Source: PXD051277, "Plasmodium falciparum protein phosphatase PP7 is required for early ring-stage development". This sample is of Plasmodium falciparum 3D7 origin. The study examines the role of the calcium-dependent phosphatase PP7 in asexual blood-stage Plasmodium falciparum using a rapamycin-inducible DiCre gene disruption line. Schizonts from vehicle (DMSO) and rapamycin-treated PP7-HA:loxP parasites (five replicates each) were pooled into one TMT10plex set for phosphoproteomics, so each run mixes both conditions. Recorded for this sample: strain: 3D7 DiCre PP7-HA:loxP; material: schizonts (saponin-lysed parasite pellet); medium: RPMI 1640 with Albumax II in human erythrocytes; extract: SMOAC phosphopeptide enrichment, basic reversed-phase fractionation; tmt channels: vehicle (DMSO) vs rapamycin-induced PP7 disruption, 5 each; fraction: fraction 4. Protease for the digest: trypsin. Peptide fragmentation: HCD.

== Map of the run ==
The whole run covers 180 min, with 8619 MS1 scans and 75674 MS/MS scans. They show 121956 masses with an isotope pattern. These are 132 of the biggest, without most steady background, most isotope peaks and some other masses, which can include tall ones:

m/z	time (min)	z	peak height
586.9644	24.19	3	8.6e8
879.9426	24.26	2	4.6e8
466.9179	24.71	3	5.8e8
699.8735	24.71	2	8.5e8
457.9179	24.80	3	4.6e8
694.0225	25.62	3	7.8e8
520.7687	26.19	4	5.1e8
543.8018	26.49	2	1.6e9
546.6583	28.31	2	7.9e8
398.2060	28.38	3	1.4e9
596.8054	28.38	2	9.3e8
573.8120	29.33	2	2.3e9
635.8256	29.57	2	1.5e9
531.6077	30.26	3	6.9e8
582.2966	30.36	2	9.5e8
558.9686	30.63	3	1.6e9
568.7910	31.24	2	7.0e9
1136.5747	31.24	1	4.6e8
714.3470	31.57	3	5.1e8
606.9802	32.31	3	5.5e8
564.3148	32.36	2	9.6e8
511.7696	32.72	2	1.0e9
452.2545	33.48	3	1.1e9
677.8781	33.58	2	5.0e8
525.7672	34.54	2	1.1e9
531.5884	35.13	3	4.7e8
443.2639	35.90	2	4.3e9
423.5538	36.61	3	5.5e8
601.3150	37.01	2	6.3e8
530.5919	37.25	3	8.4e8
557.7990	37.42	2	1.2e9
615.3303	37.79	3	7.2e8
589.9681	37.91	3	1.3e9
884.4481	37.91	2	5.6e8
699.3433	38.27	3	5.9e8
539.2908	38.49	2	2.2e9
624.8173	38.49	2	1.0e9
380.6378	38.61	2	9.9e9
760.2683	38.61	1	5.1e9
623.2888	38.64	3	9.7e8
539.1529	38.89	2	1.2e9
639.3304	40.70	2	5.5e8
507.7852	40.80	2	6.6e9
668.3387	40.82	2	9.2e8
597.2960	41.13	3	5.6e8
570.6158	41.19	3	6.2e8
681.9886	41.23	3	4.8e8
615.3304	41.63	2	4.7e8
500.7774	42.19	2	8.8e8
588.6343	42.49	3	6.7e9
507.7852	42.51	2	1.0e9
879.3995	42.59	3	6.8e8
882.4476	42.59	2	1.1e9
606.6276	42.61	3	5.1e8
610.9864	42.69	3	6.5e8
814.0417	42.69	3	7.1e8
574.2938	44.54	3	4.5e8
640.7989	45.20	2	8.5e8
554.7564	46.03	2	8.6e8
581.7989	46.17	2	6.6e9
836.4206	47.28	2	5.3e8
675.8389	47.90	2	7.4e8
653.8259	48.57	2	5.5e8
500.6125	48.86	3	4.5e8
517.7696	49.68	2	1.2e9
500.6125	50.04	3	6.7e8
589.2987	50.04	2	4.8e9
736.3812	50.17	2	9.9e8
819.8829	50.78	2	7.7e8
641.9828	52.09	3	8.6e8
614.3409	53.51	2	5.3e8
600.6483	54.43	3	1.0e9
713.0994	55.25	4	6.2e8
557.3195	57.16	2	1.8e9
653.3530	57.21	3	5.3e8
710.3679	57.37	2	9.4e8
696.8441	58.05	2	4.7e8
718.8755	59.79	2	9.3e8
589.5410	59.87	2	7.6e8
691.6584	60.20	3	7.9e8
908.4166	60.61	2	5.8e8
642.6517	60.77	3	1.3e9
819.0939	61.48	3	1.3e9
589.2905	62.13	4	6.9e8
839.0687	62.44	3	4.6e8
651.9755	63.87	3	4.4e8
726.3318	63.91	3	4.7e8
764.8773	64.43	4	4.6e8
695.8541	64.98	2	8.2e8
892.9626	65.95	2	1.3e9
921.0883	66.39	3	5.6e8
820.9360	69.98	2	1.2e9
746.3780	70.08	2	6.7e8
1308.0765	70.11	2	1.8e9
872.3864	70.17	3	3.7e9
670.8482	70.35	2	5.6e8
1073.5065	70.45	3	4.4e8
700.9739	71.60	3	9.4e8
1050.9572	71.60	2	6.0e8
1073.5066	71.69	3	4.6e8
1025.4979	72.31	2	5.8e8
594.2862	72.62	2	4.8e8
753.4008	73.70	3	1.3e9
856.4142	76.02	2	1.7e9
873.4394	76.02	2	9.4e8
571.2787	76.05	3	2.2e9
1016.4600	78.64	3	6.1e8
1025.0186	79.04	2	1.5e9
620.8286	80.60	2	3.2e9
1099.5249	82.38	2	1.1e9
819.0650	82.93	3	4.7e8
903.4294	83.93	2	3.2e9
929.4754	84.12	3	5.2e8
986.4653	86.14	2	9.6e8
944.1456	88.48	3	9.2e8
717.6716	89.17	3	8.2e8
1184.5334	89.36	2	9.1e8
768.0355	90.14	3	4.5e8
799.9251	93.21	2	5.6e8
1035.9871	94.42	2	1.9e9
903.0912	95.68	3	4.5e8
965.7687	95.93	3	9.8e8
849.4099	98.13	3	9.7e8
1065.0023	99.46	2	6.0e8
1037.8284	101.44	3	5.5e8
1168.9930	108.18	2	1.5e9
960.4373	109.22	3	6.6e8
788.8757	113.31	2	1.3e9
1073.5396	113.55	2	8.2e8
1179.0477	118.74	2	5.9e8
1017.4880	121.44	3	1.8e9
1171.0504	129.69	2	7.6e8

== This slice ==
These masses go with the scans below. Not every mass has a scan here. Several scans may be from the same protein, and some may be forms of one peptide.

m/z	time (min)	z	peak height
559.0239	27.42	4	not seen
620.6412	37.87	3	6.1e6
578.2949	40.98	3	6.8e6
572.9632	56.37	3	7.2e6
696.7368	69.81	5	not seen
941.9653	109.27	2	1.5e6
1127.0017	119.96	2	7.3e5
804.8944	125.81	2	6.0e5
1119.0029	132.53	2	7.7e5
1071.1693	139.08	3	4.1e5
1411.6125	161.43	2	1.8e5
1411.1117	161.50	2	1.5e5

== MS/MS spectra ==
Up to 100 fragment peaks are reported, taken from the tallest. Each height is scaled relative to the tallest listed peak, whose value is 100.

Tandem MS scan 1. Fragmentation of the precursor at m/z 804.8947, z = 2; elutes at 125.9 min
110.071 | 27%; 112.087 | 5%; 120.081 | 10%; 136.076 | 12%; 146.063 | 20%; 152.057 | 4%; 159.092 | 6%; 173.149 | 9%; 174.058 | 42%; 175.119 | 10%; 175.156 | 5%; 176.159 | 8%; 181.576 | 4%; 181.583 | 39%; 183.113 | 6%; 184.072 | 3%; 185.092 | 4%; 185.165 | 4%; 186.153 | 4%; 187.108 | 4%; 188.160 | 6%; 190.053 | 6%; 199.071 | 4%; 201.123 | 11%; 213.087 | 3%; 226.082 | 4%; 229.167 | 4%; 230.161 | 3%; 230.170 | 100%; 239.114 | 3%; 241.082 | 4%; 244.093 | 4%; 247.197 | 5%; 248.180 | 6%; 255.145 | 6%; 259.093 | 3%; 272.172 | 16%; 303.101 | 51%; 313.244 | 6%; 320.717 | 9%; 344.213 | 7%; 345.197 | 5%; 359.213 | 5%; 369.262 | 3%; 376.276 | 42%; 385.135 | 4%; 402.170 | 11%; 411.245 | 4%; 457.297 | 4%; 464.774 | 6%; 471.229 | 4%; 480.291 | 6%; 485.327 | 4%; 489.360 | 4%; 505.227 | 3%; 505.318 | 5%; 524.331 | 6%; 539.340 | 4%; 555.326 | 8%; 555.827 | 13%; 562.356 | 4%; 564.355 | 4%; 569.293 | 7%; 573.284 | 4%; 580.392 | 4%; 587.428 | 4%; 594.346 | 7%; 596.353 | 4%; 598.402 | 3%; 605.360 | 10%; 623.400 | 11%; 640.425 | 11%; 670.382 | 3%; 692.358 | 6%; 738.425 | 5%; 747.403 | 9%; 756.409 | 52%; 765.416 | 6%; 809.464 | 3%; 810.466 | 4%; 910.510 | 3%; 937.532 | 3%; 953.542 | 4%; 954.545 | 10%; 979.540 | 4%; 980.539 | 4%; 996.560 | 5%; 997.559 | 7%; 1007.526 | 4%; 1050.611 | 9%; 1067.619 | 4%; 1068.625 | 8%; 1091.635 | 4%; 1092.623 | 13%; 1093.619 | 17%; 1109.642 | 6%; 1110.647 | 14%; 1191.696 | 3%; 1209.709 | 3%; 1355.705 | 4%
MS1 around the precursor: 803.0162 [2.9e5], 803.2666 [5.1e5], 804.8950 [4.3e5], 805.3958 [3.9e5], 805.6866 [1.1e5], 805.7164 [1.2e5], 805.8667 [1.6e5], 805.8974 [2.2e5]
What it could be:
- (ac)-MEVLS(ph)TADVLRPR	strong
Protein: Rad21/Rec8-like protein N-terminal domain-containing protein (PF3D7_1440100, Q8IL69)
Marked peaks:
mz,ion
112.087,immonium R-NH3
146.063,a1
174.058,b1
175.119,y1
255.145,y2-NH3
272.172,y2
303.101,b2
369.262,int. VLR
402.170,b3
411.245,y3-NH3
524.331,y4-NH3
555.326,y10-H3PO4 2+
623.400,y5-NH3
640.425,y5
738.425,y6-NH3
809.464,y7-NH3
910.510,y8-NH3
996.560,y9-H3PO4
1109.642,y10-H3PO4

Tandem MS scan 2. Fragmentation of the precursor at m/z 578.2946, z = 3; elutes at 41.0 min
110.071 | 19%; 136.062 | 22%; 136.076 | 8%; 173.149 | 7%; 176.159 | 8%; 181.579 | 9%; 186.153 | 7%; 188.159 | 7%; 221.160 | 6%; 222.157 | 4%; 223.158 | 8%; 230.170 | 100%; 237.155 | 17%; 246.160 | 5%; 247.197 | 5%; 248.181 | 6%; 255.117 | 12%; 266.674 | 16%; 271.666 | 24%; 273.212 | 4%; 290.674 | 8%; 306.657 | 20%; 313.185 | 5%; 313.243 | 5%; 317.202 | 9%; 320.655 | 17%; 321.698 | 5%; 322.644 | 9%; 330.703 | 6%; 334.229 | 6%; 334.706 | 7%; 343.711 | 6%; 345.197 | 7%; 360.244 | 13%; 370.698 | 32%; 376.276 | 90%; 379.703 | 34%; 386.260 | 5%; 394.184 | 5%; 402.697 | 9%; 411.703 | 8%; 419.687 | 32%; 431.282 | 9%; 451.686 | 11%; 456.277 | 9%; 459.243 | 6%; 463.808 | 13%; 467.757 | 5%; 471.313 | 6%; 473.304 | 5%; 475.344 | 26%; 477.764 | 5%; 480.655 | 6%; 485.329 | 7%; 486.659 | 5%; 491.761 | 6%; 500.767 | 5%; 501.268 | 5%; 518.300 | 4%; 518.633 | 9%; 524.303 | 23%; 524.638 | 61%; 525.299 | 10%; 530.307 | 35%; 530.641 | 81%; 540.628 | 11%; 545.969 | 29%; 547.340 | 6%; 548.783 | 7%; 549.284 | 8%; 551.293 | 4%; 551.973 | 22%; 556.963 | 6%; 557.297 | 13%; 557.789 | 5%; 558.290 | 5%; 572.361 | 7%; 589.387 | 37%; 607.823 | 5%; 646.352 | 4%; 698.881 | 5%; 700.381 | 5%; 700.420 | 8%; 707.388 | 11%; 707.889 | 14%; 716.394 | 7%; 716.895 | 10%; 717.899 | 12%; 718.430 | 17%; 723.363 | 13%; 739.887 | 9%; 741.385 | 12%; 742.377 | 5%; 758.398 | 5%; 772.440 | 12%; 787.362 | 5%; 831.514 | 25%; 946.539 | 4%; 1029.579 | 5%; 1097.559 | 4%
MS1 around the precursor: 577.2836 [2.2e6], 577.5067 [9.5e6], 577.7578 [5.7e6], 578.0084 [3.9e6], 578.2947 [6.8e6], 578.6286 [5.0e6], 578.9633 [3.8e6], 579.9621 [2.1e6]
What it could be:
- (tmt)-SRS(ph)M(ox)DLENVK(tmt)	very strong
Protein: Calpain (PF3D7_1362400, A0A5K1K8Q4)
Marked peaks:
mz,ion
230.170,tag ion
237.155,b2 2+
271.666,b3-H3PO4 2+
317.202,b1
320.655,b3 2+
376.276,y1
402.697,b5-H3PO4 2+
451.686,b5 2+
456.277,b2-NH3
459.243,b6-H3PO4 2+
473.304,b2
475.344,y2
556.963,prec-CH4SO 3+
572.361,y3-NH3
589.387,y3
700.420,y4-H2O
718.430,y4
831.514,y5
946.539,y6
1029.579,y7-CH4SO

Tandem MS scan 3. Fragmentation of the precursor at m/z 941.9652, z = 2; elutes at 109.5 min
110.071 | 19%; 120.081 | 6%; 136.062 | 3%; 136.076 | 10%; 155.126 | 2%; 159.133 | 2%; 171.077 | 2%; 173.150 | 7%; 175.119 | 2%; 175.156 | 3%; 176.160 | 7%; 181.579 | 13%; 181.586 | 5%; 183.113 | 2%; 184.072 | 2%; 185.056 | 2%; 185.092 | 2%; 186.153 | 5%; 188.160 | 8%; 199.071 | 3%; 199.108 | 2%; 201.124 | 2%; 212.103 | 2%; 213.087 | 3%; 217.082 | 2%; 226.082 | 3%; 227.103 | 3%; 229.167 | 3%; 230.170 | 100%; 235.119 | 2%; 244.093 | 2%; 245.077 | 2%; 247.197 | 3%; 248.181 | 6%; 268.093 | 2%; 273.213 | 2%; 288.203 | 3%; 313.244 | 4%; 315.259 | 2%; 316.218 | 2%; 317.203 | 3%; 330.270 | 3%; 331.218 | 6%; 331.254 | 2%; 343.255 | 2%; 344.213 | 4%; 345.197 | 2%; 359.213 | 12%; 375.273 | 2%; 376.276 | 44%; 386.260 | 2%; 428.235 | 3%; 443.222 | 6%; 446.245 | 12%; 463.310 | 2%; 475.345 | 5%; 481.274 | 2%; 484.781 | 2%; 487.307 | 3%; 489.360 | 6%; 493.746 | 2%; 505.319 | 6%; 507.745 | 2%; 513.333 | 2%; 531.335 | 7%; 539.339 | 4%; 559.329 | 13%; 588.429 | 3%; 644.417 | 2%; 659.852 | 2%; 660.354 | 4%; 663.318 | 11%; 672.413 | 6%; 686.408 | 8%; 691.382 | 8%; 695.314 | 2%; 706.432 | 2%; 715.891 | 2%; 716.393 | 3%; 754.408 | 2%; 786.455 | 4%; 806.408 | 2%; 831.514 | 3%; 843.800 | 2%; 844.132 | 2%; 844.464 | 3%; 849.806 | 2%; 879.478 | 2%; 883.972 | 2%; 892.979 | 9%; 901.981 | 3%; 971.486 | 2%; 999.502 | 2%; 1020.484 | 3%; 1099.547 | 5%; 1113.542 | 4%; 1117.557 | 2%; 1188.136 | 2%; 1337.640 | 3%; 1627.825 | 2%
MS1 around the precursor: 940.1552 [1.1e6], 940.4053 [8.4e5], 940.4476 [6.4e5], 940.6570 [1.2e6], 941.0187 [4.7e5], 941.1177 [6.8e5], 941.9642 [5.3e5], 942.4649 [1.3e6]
What it could be:
- (tmt)-ESLINS(ph)EDFYK(tmt)	very strong
Protein: Calpain (PF3D7_1362400, A0A5K1K8Q4)
Marked peaks:
mz,ion
120.081,immonium F
136.076,immonium Y
230.170,tag ion
331.218,a1
359.213,b1
376.276,y1
428.235,b2-H2O
446.245,b2
531.335,a3
539.339,y2
559.329,b3
644.417,a4
672.413,b4
686.408,y3
786.455,b5
892.979,prec-H3PO4 2+
999.502,y6-H3PO4
1099.547,b8-H3PO4
1113.542,y7-H3PO4

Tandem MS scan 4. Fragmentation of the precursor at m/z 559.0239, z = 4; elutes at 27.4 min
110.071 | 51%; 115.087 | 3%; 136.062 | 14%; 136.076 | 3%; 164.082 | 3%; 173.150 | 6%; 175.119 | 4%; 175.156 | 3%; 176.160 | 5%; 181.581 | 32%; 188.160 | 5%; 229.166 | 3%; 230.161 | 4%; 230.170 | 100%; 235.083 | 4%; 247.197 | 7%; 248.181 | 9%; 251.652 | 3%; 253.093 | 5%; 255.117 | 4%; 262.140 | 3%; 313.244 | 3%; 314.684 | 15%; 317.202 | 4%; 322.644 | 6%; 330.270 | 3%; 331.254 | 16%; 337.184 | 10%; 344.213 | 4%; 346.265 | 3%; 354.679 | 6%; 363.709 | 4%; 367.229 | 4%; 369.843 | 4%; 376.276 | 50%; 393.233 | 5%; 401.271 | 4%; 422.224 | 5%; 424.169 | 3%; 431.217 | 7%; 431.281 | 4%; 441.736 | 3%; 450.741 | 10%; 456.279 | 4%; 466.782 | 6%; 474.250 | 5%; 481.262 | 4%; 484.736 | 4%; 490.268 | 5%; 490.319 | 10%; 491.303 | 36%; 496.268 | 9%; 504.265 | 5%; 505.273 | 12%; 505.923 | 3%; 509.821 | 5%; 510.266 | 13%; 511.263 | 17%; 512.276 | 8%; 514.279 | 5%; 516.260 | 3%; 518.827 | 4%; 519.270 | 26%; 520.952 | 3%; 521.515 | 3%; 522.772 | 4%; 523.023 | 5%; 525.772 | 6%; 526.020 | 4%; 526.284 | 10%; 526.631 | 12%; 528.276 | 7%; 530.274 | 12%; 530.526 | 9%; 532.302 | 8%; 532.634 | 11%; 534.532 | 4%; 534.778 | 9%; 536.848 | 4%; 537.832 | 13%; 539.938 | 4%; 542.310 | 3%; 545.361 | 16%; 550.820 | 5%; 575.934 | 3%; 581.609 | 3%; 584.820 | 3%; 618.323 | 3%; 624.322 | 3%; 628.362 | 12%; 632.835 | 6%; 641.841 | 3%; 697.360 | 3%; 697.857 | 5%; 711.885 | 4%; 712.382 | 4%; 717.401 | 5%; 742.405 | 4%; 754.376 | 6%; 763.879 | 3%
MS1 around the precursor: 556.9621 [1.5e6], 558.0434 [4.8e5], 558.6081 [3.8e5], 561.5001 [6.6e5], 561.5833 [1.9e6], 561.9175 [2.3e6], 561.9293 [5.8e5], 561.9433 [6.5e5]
What it could be:
- (tmt)-SRPSS(ph)SSHLNENHDK(tmt)	weak
- (tmt)-SRPS(ph)SSSHLNENHDK(tmt)	very weak
- (tmt)-SRPSSSS(ph)HLNENHDK(tmt)	very weak
- (tmt)-SRPSSS(ph)SHLNENHDK(tmt)	very weak
Protein: Calpain (PF3D7_1362400, A0A5K1K8Q4)
Marked peaks (top candidate):
mz,ion
110.071,immonium H
230.170,tag ion
314.684,y3 2+
317.202,b1
363.709,b5-H3PO4 2+
376.276,y1
450.741,b7-H3PO4 2+
456.279,b2-NH3
484.736,y6-NH3 2+
491.303,y2
519.270,b8-H3PO4 2+
534.532,prec-H3PO4 4+
534.778,prec-H3PO4 4+ iso1
618.323,y8 2+
628.362,y3
632.835,b10-H3PO4 2+
697.360,b11-H3PO4 2+
697.857,b11-H3PO4 2+ iso1
742.405,y4
754.376,b12-H3PO4 2+

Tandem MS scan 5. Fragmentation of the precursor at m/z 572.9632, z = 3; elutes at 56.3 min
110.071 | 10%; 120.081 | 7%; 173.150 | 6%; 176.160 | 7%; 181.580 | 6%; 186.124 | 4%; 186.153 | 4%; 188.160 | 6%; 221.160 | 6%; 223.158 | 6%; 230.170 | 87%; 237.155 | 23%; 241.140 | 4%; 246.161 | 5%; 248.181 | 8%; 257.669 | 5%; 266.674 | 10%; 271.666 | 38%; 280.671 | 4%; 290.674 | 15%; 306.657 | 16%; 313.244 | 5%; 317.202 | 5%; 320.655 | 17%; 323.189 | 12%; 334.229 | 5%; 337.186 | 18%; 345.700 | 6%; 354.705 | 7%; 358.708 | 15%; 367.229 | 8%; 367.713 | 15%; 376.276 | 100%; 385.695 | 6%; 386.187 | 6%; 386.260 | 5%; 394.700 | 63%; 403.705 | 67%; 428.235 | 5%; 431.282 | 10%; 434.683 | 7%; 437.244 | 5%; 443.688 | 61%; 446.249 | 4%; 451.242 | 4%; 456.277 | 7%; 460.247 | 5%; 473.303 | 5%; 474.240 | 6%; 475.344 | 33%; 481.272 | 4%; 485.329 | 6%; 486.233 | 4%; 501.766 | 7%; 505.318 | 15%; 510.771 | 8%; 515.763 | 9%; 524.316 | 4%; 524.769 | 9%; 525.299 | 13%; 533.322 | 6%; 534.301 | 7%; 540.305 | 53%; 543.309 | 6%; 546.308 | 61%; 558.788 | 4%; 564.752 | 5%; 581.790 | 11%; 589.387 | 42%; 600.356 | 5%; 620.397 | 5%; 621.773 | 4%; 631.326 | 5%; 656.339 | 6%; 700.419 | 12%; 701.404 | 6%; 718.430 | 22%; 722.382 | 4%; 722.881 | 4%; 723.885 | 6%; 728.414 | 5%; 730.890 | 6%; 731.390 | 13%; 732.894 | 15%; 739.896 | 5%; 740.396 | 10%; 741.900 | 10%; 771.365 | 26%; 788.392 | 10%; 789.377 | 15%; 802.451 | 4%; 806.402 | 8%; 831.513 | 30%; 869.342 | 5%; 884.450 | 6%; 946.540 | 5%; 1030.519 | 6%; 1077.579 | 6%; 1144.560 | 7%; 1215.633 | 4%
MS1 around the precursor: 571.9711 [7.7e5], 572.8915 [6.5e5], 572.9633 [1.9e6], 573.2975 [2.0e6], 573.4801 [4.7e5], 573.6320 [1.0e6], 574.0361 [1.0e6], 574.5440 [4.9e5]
Relative to scan 2, the neutral mass is about 15.99 Da lighter. Recurring here: that scan's b2 2+, b3 2+, y1, y2, y3, y4, y5 and y6. Moved by the same mass, divided by the ion's charge: scan 2's b5 2+ to 443.688.
What it could be:
- (tmt)-SRS(ph)MDLENVK(tmt)	very strong
Protein: Calpain (PF3D7_1362400, A0A5K1K8Q4)
Marked peaks:
mz,ion
230.170,tag ion
237.155,b2 2+
271.666,b3-H3PO4 2+
317.202,b1
320.655,b3 2+
337.186,b4-H3PO4 2+
376.276,y1
394.700,b5-H3PO4 2+
434.683,b5-H2O 2+
443.688,b5 2+
451.242,b6-H3PO4 2+
456.277,b2-NH3
473.303,b2
475.344,y2
515.763,b7-H3PO4 2+
540.305,prec-H3PO4 3+
564.752,b7 2+
589.387,y3
621.773,b8 2+
700.419,y4-H2O
701.404,y4-NH3
718.430,y4
788.392,b5-H3PO4
831.513,y5
869.342,b5-NH3
946.540,y6
1030.519,b7-H3PO4
1077.579,y7
1144.560,b8-H3PO4

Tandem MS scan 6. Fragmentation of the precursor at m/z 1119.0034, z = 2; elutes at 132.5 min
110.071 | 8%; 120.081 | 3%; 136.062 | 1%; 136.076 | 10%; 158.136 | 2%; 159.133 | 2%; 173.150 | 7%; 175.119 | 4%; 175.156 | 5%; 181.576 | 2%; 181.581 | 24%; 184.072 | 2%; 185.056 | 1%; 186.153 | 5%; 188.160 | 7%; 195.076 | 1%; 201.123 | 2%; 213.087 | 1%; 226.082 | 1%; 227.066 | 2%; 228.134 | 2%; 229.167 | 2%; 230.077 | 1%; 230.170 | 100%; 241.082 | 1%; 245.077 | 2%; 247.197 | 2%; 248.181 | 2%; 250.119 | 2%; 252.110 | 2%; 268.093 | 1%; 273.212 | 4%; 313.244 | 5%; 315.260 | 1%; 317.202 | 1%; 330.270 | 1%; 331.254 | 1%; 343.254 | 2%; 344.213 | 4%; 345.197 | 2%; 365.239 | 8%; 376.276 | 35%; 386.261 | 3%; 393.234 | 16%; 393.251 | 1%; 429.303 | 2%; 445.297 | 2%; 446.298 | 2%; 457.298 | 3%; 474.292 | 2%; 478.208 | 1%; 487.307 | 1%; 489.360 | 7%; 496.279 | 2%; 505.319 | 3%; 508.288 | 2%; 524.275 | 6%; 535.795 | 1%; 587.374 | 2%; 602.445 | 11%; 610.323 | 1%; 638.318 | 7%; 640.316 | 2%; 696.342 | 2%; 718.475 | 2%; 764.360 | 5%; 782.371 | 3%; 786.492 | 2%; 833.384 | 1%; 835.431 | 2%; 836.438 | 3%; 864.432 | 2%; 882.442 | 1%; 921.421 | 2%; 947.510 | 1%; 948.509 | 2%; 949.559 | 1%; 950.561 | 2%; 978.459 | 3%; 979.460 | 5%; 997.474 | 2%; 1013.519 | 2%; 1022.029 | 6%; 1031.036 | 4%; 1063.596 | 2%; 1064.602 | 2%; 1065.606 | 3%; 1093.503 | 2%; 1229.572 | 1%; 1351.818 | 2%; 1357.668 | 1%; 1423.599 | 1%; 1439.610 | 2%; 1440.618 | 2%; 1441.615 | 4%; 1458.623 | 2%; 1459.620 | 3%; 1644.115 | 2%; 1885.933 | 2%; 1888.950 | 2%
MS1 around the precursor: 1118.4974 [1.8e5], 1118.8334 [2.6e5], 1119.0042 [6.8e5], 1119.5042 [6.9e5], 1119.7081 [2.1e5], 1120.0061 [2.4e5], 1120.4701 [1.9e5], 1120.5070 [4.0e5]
What it could be:
- (tmt)-YMNGS(ph)VDNYS(ph)DLIK(tmt)	very strong
Protein: Calpain (PF3D7_1362400, A0A5K1K8Q4)
Marked peaks:
mz,ion
136.076,immonium Y
230.170,tag ion
365.239,a1
376.276,y1
393.234,b1
489.360,y2
496.279,a2
524.275,b2
602.445,y3
610.323,a3
638.318,b3
764.360,b5-H3PO4
786.492,y5-H3PO4
949.559,y6-H3PO4
978.459,b7-H3PO4
1063.596,y7-H3PO4
1064.602,y7-H3PO4 iso1
1065.606,y7-H3PO4 iso2
1357.668,y9-H2O

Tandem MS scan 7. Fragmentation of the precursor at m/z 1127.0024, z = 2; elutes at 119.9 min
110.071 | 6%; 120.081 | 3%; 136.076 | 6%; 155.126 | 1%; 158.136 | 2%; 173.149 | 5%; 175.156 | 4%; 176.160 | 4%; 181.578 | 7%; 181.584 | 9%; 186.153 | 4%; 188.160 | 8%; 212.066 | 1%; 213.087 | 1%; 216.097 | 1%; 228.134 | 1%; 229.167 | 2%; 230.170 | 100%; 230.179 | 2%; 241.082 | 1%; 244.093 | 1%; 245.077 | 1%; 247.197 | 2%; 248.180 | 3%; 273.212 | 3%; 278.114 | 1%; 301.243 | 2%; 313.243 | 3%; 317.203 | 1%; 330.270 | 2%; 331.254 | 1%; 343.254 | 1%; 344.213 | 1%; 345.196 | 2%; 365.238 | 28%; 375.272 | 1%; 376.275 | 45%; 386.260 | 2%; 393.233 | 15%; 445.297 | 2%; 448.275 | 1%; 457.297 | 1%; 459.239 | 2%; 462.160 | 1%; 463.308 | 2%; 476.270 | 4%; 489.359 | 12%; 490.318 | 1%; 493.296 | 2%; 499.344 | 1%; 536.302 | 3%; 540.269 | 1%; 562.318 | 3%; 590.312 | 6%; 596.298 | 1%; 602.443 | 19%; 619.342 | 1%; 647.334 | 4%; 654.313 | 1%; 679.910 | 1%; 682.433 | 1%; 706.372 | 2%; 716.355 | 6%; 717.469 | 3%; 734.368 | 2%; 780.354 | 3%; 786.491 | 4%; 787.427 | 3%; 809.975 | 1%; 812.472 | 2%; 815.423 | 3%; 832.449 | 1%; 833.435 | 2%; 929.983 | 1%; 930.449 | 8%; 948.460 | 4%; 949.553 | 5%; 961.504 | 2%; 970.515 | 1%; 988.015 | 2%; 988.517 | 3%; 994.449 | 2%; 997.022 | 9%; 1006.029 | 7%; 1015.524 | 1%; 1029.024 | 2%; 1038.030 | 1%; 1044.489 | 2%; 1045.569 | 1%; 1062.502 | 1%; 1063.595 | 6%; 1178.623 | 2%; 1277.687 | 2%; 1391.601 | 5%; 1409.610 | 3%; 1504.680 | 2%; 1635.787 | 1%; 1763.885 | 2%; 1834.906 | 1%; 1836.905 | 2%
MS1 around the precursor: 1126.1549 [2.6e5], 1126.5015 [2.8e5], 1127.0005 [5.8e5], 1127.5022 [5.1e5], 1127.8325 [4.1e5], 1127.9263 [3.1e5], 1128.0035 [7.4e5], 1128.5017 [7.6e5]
Relative to scan 6, the neutral mass is about 16.00 Da heavier. The peaks in common include that scan's b1, y1, y2 and y3. Moved by the same mass: scan 6's b2 to 540.269, b3 to 654.313.
What it could be:
- (tmt)-YM(ox)NGS(ph)VDNYS(ph)DLIK(tmt)	very strong
Protein: Calpain (PF3D7_1362400, A0A5K1K8Q4)
Marked peaks:
mz,ion
136.076,immonium Y
230.170,tag ion
365.238,a1
376.275,y1
393.233,b1
476.270,b2-CH4SO
489.359,y2
540.269,b2
590.312,b3-CH4SO
602.443,y3
647.334,b4-CH4SO
654.313,b3
717.469,y4
780.354,b5-H3PO4
786.491,y5-H3PO4
949.553,y6-H3PO4
994.449,b7-H3PO4
1063.595,y7-H3PO4
1178.623,y8-H3PO4
1277.687,y9-H3PO4

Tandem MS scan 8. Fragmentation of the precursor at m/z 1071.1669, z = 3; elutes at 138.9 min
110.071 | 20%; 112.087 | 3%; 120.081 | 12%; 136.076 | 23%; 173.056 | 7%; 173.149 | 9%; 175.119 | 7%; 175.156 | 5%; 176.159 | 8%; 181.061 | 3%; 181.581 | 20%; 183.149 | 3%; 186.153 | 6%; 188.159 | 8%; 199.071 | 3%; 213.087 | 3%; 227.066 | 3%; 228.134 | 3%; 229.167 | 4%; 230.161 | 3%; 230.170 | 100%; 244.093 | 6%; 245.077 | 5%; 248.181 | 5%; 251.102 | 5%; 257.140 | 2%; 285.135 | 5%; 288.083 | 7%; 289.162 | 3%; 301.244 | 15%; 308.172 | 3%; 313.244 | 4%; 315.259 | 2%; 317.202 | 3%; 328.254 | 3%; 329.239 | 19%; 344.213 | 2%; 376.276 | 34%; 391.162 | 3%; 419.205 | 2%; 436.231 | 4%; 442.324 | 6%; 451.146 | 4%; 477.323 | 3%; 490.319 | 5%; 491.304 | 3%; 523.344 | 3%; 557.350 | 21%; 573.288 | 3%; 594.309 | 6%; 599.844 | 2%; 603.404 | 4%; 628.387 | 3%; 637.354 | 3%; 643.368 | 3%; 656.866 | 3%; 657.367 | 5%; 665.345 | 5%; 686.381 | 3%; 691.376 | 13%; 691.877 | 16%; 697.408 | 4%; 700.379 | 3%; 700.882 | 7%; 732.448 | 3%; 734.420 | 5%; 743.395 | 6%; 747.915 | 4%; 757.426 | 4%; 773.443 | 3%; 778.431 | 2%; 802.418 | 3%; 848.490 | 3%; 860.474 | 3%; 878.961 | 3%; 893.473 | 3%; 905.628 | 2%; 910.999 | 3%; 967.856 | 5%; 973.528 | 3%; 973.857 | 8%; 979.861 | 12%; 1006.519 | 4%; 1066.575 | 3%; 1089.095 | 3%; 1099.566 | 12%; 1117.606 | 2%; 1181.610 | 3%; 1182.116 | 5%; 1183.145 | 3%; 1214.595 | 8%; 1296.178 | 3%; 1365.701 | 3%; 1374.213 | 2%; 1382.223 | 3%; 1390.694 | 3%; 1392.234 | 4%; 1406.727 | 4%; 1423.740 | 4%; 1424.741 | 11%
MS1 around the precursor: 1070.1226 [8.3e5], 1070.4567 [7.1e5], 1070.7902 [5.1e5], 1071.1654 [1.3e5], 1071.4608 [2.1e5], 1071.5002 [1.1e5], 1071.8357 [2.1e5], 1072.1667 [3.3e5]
What it could be:
- (tmt)-VLDAS(ph)YIS(ph)RNS(ph)IPINNLEGLHFNR	moderate
- (tmt)-VLDAS(ph)Y(ph)ISRNS(ph)IPINNLEGLHFNR	very weak
- (tmt)-VLDAS(ph)Y(ph)IS(ph)RNSIPINNLEGLHFNR	very weak
Protein: Rad21/Rec8-like protein N-terminal domain-containing protein (PF3D7_1440100, Q8IL69)
Marked peaks (top candidate):
mz,ion
110.071,immonium H
112.087,immonium R-NH3
120.081,immonium F
136.076,immonium Y
175.119,y1
230.170,tag ion
289.162,y2
301.244,a1
308.172,int. GLH
329.239,b1
419.205,y3-NH3
436.231,y3
442.324,b2
557.350,b3
573.288,y4
628.387,b4
686.381,y5
697.408,b5-H3PO4
743.395,y6
860.474,b6-H3PO4
1099.566,y9
1406.727,y12-NH3
1423.740,y12

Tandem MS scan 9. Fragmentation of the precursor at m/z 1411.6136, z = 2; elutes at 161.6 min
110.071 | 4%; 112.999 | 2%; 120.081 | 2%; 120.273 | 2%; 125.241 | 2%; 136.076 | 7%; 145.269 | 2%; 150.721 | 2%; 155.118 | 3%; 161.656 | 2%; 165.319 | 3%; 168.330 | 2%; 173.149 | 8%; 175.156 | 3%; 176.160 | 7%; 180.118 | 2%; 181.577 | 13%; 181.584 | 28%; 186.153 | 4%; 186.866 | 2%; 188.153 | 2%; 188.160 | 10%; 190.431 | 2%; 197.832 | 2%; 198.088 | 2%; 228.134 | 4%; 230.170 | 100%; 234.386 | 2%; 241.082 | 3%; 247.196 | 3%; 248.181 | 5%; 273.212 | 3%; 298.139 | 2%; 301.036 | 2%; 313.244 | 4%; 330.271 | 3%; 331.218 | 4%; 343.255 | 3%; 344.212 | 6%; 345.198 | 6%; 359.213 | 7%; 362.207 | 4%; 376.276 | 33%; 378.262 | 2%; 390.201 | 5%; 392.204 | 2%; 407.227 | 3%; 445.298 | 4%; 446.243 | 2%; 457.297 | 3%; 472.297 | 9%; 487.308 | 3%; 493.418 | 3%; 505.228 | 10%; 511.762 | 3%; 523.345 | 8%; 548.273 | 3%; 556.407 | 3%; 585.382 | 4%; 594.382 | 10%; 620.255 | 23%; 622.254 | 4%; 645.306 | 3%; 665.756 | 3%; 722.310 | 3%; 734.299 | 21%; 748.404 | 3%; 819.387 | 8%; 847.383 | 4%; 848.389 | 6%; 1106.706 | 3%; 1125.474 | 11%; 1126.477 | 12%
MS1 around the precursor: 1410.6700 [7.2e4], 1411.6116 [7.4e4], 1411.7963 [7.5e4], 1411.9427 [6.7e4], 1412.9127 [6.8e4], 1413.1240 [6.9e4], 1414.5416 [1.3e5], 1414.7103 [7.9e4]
What it could be:
- (tmt)-C(cam)DDNIYDY(ph)YITSS(ph)IDAFK(tmt) via the M+1 peak	very weak
- (tmt)-C(cam)DDNIYDY(ph)YITS(ph)SIDAFK(tmt) via the M+1 peak	very weak
- (tmt)-C(cam)DDNIYDYY(ph)ITSS(ph)IDAFK(tmt) via the M+1 peak	very weak
- (tmt)-C(cam)DDNIYDYYITS(ph)S(ph)IDAFK(tmt) via the M+1 peak	very weak
Protein: Calpain (PF3D7_1362400, A0A5K1K8Q4), if the peptide is right
Marked peaks (top candidate):
mz,ion
120.081,immonium F
136.076,immonium Y
230.170,tag ion
362.207,a1
376.276,y1
390.201,b1
505.228,b2
523.345,y2
594.382,y3
620.255,b3
734.299,b4
819.387,a5
847.383,b5
848.389,b5 iso1
1125.474,b7
1126.477,b7 iso1

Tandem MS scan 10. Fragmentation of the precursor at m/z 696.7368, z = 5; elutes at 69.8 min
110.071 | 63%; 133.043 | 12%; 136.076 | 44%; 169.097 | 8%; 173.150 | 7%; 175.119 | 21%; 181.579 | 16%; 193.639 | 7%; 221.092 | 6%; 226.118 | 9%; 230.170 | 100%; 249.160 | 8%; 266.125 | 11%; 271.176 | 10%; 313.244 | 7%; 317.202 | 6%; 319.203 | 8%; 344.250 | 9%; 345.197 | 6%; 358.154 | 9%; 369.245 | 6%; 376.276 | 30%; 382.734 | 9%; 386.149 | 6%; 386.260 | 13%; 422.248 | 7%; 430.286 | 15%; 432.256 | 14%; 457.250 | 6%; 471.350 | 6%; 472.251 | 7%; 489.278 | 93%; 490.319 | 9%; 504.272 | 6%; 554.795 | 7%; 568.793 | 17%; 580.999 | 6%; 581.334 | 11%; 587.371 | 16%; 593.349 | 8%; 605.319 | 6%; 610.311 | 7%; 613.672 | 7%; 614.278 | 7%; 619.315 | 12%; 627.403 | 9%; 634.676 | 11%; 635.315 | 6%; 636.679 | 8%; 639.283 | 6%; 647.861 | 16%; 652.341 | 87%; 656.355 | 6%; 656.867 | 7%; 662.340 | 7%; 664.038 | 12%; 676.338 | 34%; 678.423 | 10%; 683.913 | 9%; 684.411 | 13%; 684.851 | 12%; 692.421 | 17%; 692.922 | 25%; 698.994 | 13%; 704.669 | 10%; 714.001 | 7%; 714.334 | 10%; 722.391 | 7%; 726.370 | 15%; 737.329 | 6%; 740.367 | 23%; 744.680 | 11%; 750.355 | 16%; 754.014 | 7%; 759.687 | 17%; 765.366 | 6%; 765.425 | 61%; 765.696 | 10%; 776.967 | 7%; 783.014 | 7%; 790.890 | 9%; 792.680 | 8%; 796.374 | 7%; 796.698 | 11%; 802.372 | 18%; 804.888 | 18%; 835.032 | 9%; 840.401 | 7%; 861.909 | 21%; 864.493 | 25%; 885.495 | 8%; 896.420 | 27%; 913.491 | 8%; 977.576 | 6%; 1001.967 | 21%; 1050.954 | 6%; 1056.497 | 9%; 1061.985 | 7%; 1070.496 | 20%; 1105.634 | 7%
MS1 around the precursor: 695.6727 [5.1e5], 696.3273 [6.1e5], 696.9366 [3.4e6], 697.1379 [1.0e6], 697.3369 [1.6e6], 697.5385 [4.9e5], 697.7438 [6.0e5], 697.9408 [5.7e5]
What it could be:
- (tmt)-SIYEREETNQENS(ph)PNHHQIVLYGGSIR	very strong
Protein: Rad21/Rec8-like protein N-terminal domain-containing protein (PF3D7_1440100, Q8IL69)
Marked peaks:
mz,ion
110.071,immonium H
136.076,immonium Y
175.119,y1
221.092,int. YG
230.170,tag ion
266.125,int. HQ
271.176,y2-NH3
317.202,b1
430.286,b2
432.256,y4
472.251,y5-NH3
489.278,y5
504.272,b6 2+
568.793,b7 2+
593.349,b3
610.311,b8-H2O 2+
614.278,int. PNHHQ
619.315,b8 2+
635.315,y6-NH3
652.341,y6
676.338,b9 2+
722.391,b4
740.367,b10 2+
765.425,y7
796.374,b11-NH3 2+
804.888,b11 2+
835.032,b18 3+
861.909,b12 2+
864.493,y8
896.420,b13-H3PO4 2+
977.576,y9
1001.967,b15-H3PO4 2+
1050.954,b15 2+
1070.496,b16-H3PO4 2+
1105.634,y10

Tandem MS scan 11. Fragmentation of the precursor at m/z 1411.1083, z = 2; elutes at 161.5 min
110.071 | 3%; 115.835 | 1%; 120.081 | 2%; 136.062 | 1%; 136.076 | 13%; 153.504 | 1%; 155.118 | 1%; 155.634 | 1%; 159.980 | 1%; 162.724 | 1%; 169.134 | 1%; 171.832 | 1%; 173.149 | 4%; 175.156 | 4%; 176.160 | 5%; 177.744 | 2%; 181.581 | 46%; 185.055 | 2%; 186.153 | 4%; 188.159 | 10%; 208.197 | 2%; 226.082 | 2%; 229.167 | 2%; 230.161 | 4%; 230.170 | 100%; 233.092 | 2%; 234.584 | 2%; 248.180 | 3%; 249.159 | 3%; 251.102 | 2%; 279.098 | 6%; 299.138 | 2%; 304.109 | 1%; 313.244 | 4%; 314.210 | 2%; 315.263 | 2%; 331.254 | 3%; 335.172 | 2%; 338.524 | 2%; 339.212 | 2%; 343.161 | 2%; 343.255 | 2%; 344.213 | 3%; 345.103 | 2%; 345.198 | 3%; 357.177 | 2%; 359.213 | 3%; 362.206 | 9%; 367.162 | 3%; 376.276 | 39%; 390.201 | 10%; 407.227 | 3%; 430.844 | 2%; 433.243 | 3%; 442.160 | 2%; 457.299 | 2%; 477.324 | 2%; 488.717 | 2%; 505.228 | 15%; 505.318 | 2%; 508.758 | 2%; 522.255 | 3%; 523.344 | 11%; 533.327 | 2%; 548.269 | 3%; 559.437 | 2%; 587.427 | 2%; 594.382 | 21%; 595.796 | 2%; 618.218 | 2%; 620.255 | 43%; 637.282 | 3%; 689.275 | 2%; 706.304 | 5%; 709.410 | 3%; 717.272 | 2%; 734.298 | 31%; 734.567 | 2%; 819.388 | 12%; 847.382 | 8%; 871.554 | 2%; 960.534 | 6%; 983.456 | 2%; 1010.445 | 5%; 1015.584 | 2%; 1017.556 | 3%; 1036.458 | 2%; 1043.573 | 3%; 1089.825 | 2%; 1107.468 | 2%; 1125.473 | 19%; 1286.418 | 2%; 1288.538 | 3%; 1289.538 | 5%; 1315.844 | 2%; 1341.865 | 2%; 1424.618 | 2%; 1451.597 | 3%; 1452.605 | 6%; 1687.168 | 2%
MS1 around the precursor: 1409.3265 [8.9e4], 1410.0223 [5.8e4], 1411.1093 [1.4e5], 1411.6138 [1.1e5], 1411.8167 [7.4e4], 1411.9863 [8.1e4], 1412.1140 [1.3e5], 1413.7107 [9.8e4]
What it could be:
- (tmt)-C(cam)DDNIYDYYIT(ph)SS(ph)IDAFK(tmt)	very weak
- (tmt)-C(cam)DDNIYDYYIT(ph)S(ph)SIDAFK(tmt)	very weak
- (tmt)-C(cam)DDNIYDYYITS(ph)S(ph)IDAFK(tmt)	very weak
Protein: Calpain (PF3D7_1362400, A0A5K1K8Q4)
Marked peaks (top candidate):
mz,ion
120.081,immonium F
136.076,immonium Y
230.170,tag ion
251.102,int. YD-CO
279.098,int. YD
343.161,int. DNI
345.103,int. DDN
362.206,a1
376.276,y1
390.201,b1
442.160,int. YDY
505.228,b2
523.344,y2
594.382,y3
620.255,b3
706.304,a4
709.410,y4
717.272,b4-NH3
734.298,b4
819.388,a5
847.382,b5
1010.445,b6
1107.468,b7-H2O
1125.473,b7
1288.538,b8
1289.538,b8 iso1
1451.597,b9

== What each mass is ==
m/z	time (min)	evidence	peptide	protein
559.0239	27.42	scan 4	(tmt)-SRPSS(ph)SSHLNENHDK(tmt) (site uncertain)	Calpain (A0A5K1K8Q4)
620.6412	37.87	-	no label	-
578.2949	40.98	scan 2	(tmt)-SRS(ph)M(ox)DLENVK(tmt)	Calpain (A0A5K1K8Q4)
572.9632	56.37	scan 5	(tmt)-SRS(ph)MDLENVK(tmt)	Calpain (A0A5K1K8Q4)
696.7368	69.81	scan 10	(tmt)-SIYEREETNQENS(ph)PNHHQIVLYGGSIR	Rad21/Rec8-like protein N-terminal domain-containing protein (Q8IL69)
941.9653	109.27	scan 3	(tmt)-ESLINS(ph)EDFYK(tmt)	Calpain (A0A5K1K8Q4)
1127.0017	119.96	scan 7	(tmt)-YM(ox)NGS(ph)VDNYS(ph)DLIK(tmt)	Calpain (A0A5K1K8Q4)
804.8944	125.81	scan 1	(ac)-MEVLS(ph)TADVLRPR	Rad21/Rec8-like protein N-terminal domain-containing protein (Q8IL69)
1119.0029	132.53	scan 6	(tmt)-YMNGS(ph)VDNYS(ph)DLIK(tmt)	Calpain (A0A5K1K8Q4)
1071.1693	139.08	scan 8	(tmt)-VLDAS(ph)YIS(ph)RNS(ph)IPINNLEGLHFNR (site uncertain)	Rad21/Rec8-like protein N-terminal domain-containing protein (Q8IL69)
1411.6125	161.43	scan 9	(tmt)-C(cam)DDNIYDY(ph)YITSS(ph)IDAFK(tmt) via the M+1 peak (only a guess)	Calpain (A0A5K1K8Q4), if the peptide is right
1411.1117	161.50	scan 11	(tmt)-C(cam)DDNIYDYYIT(ph)SS(ph)IDAFK(tmt) (site uncertain)	Calpain (A0A5K1K8Q4)

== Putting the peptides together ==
- Scans 1, 8 and 10: 3 peptides of Rad21/Rec8-like protein N-terminal domain-containing protein (PF3D7_1440100, Q8IL69). These scans cover residues 1-13, 19-45 and 256-279 of its 1014 residues.
- Scans 2, 3, 4, 5, 6, 7 and 11: 5 peptides of Calpain (PF3D7_1362400, A0A5K1K8Q4). These scans cover residues 188-197, 550-560, 645-677 and 1295-1308 of its 2048 residues. Scan 9 may belong here too.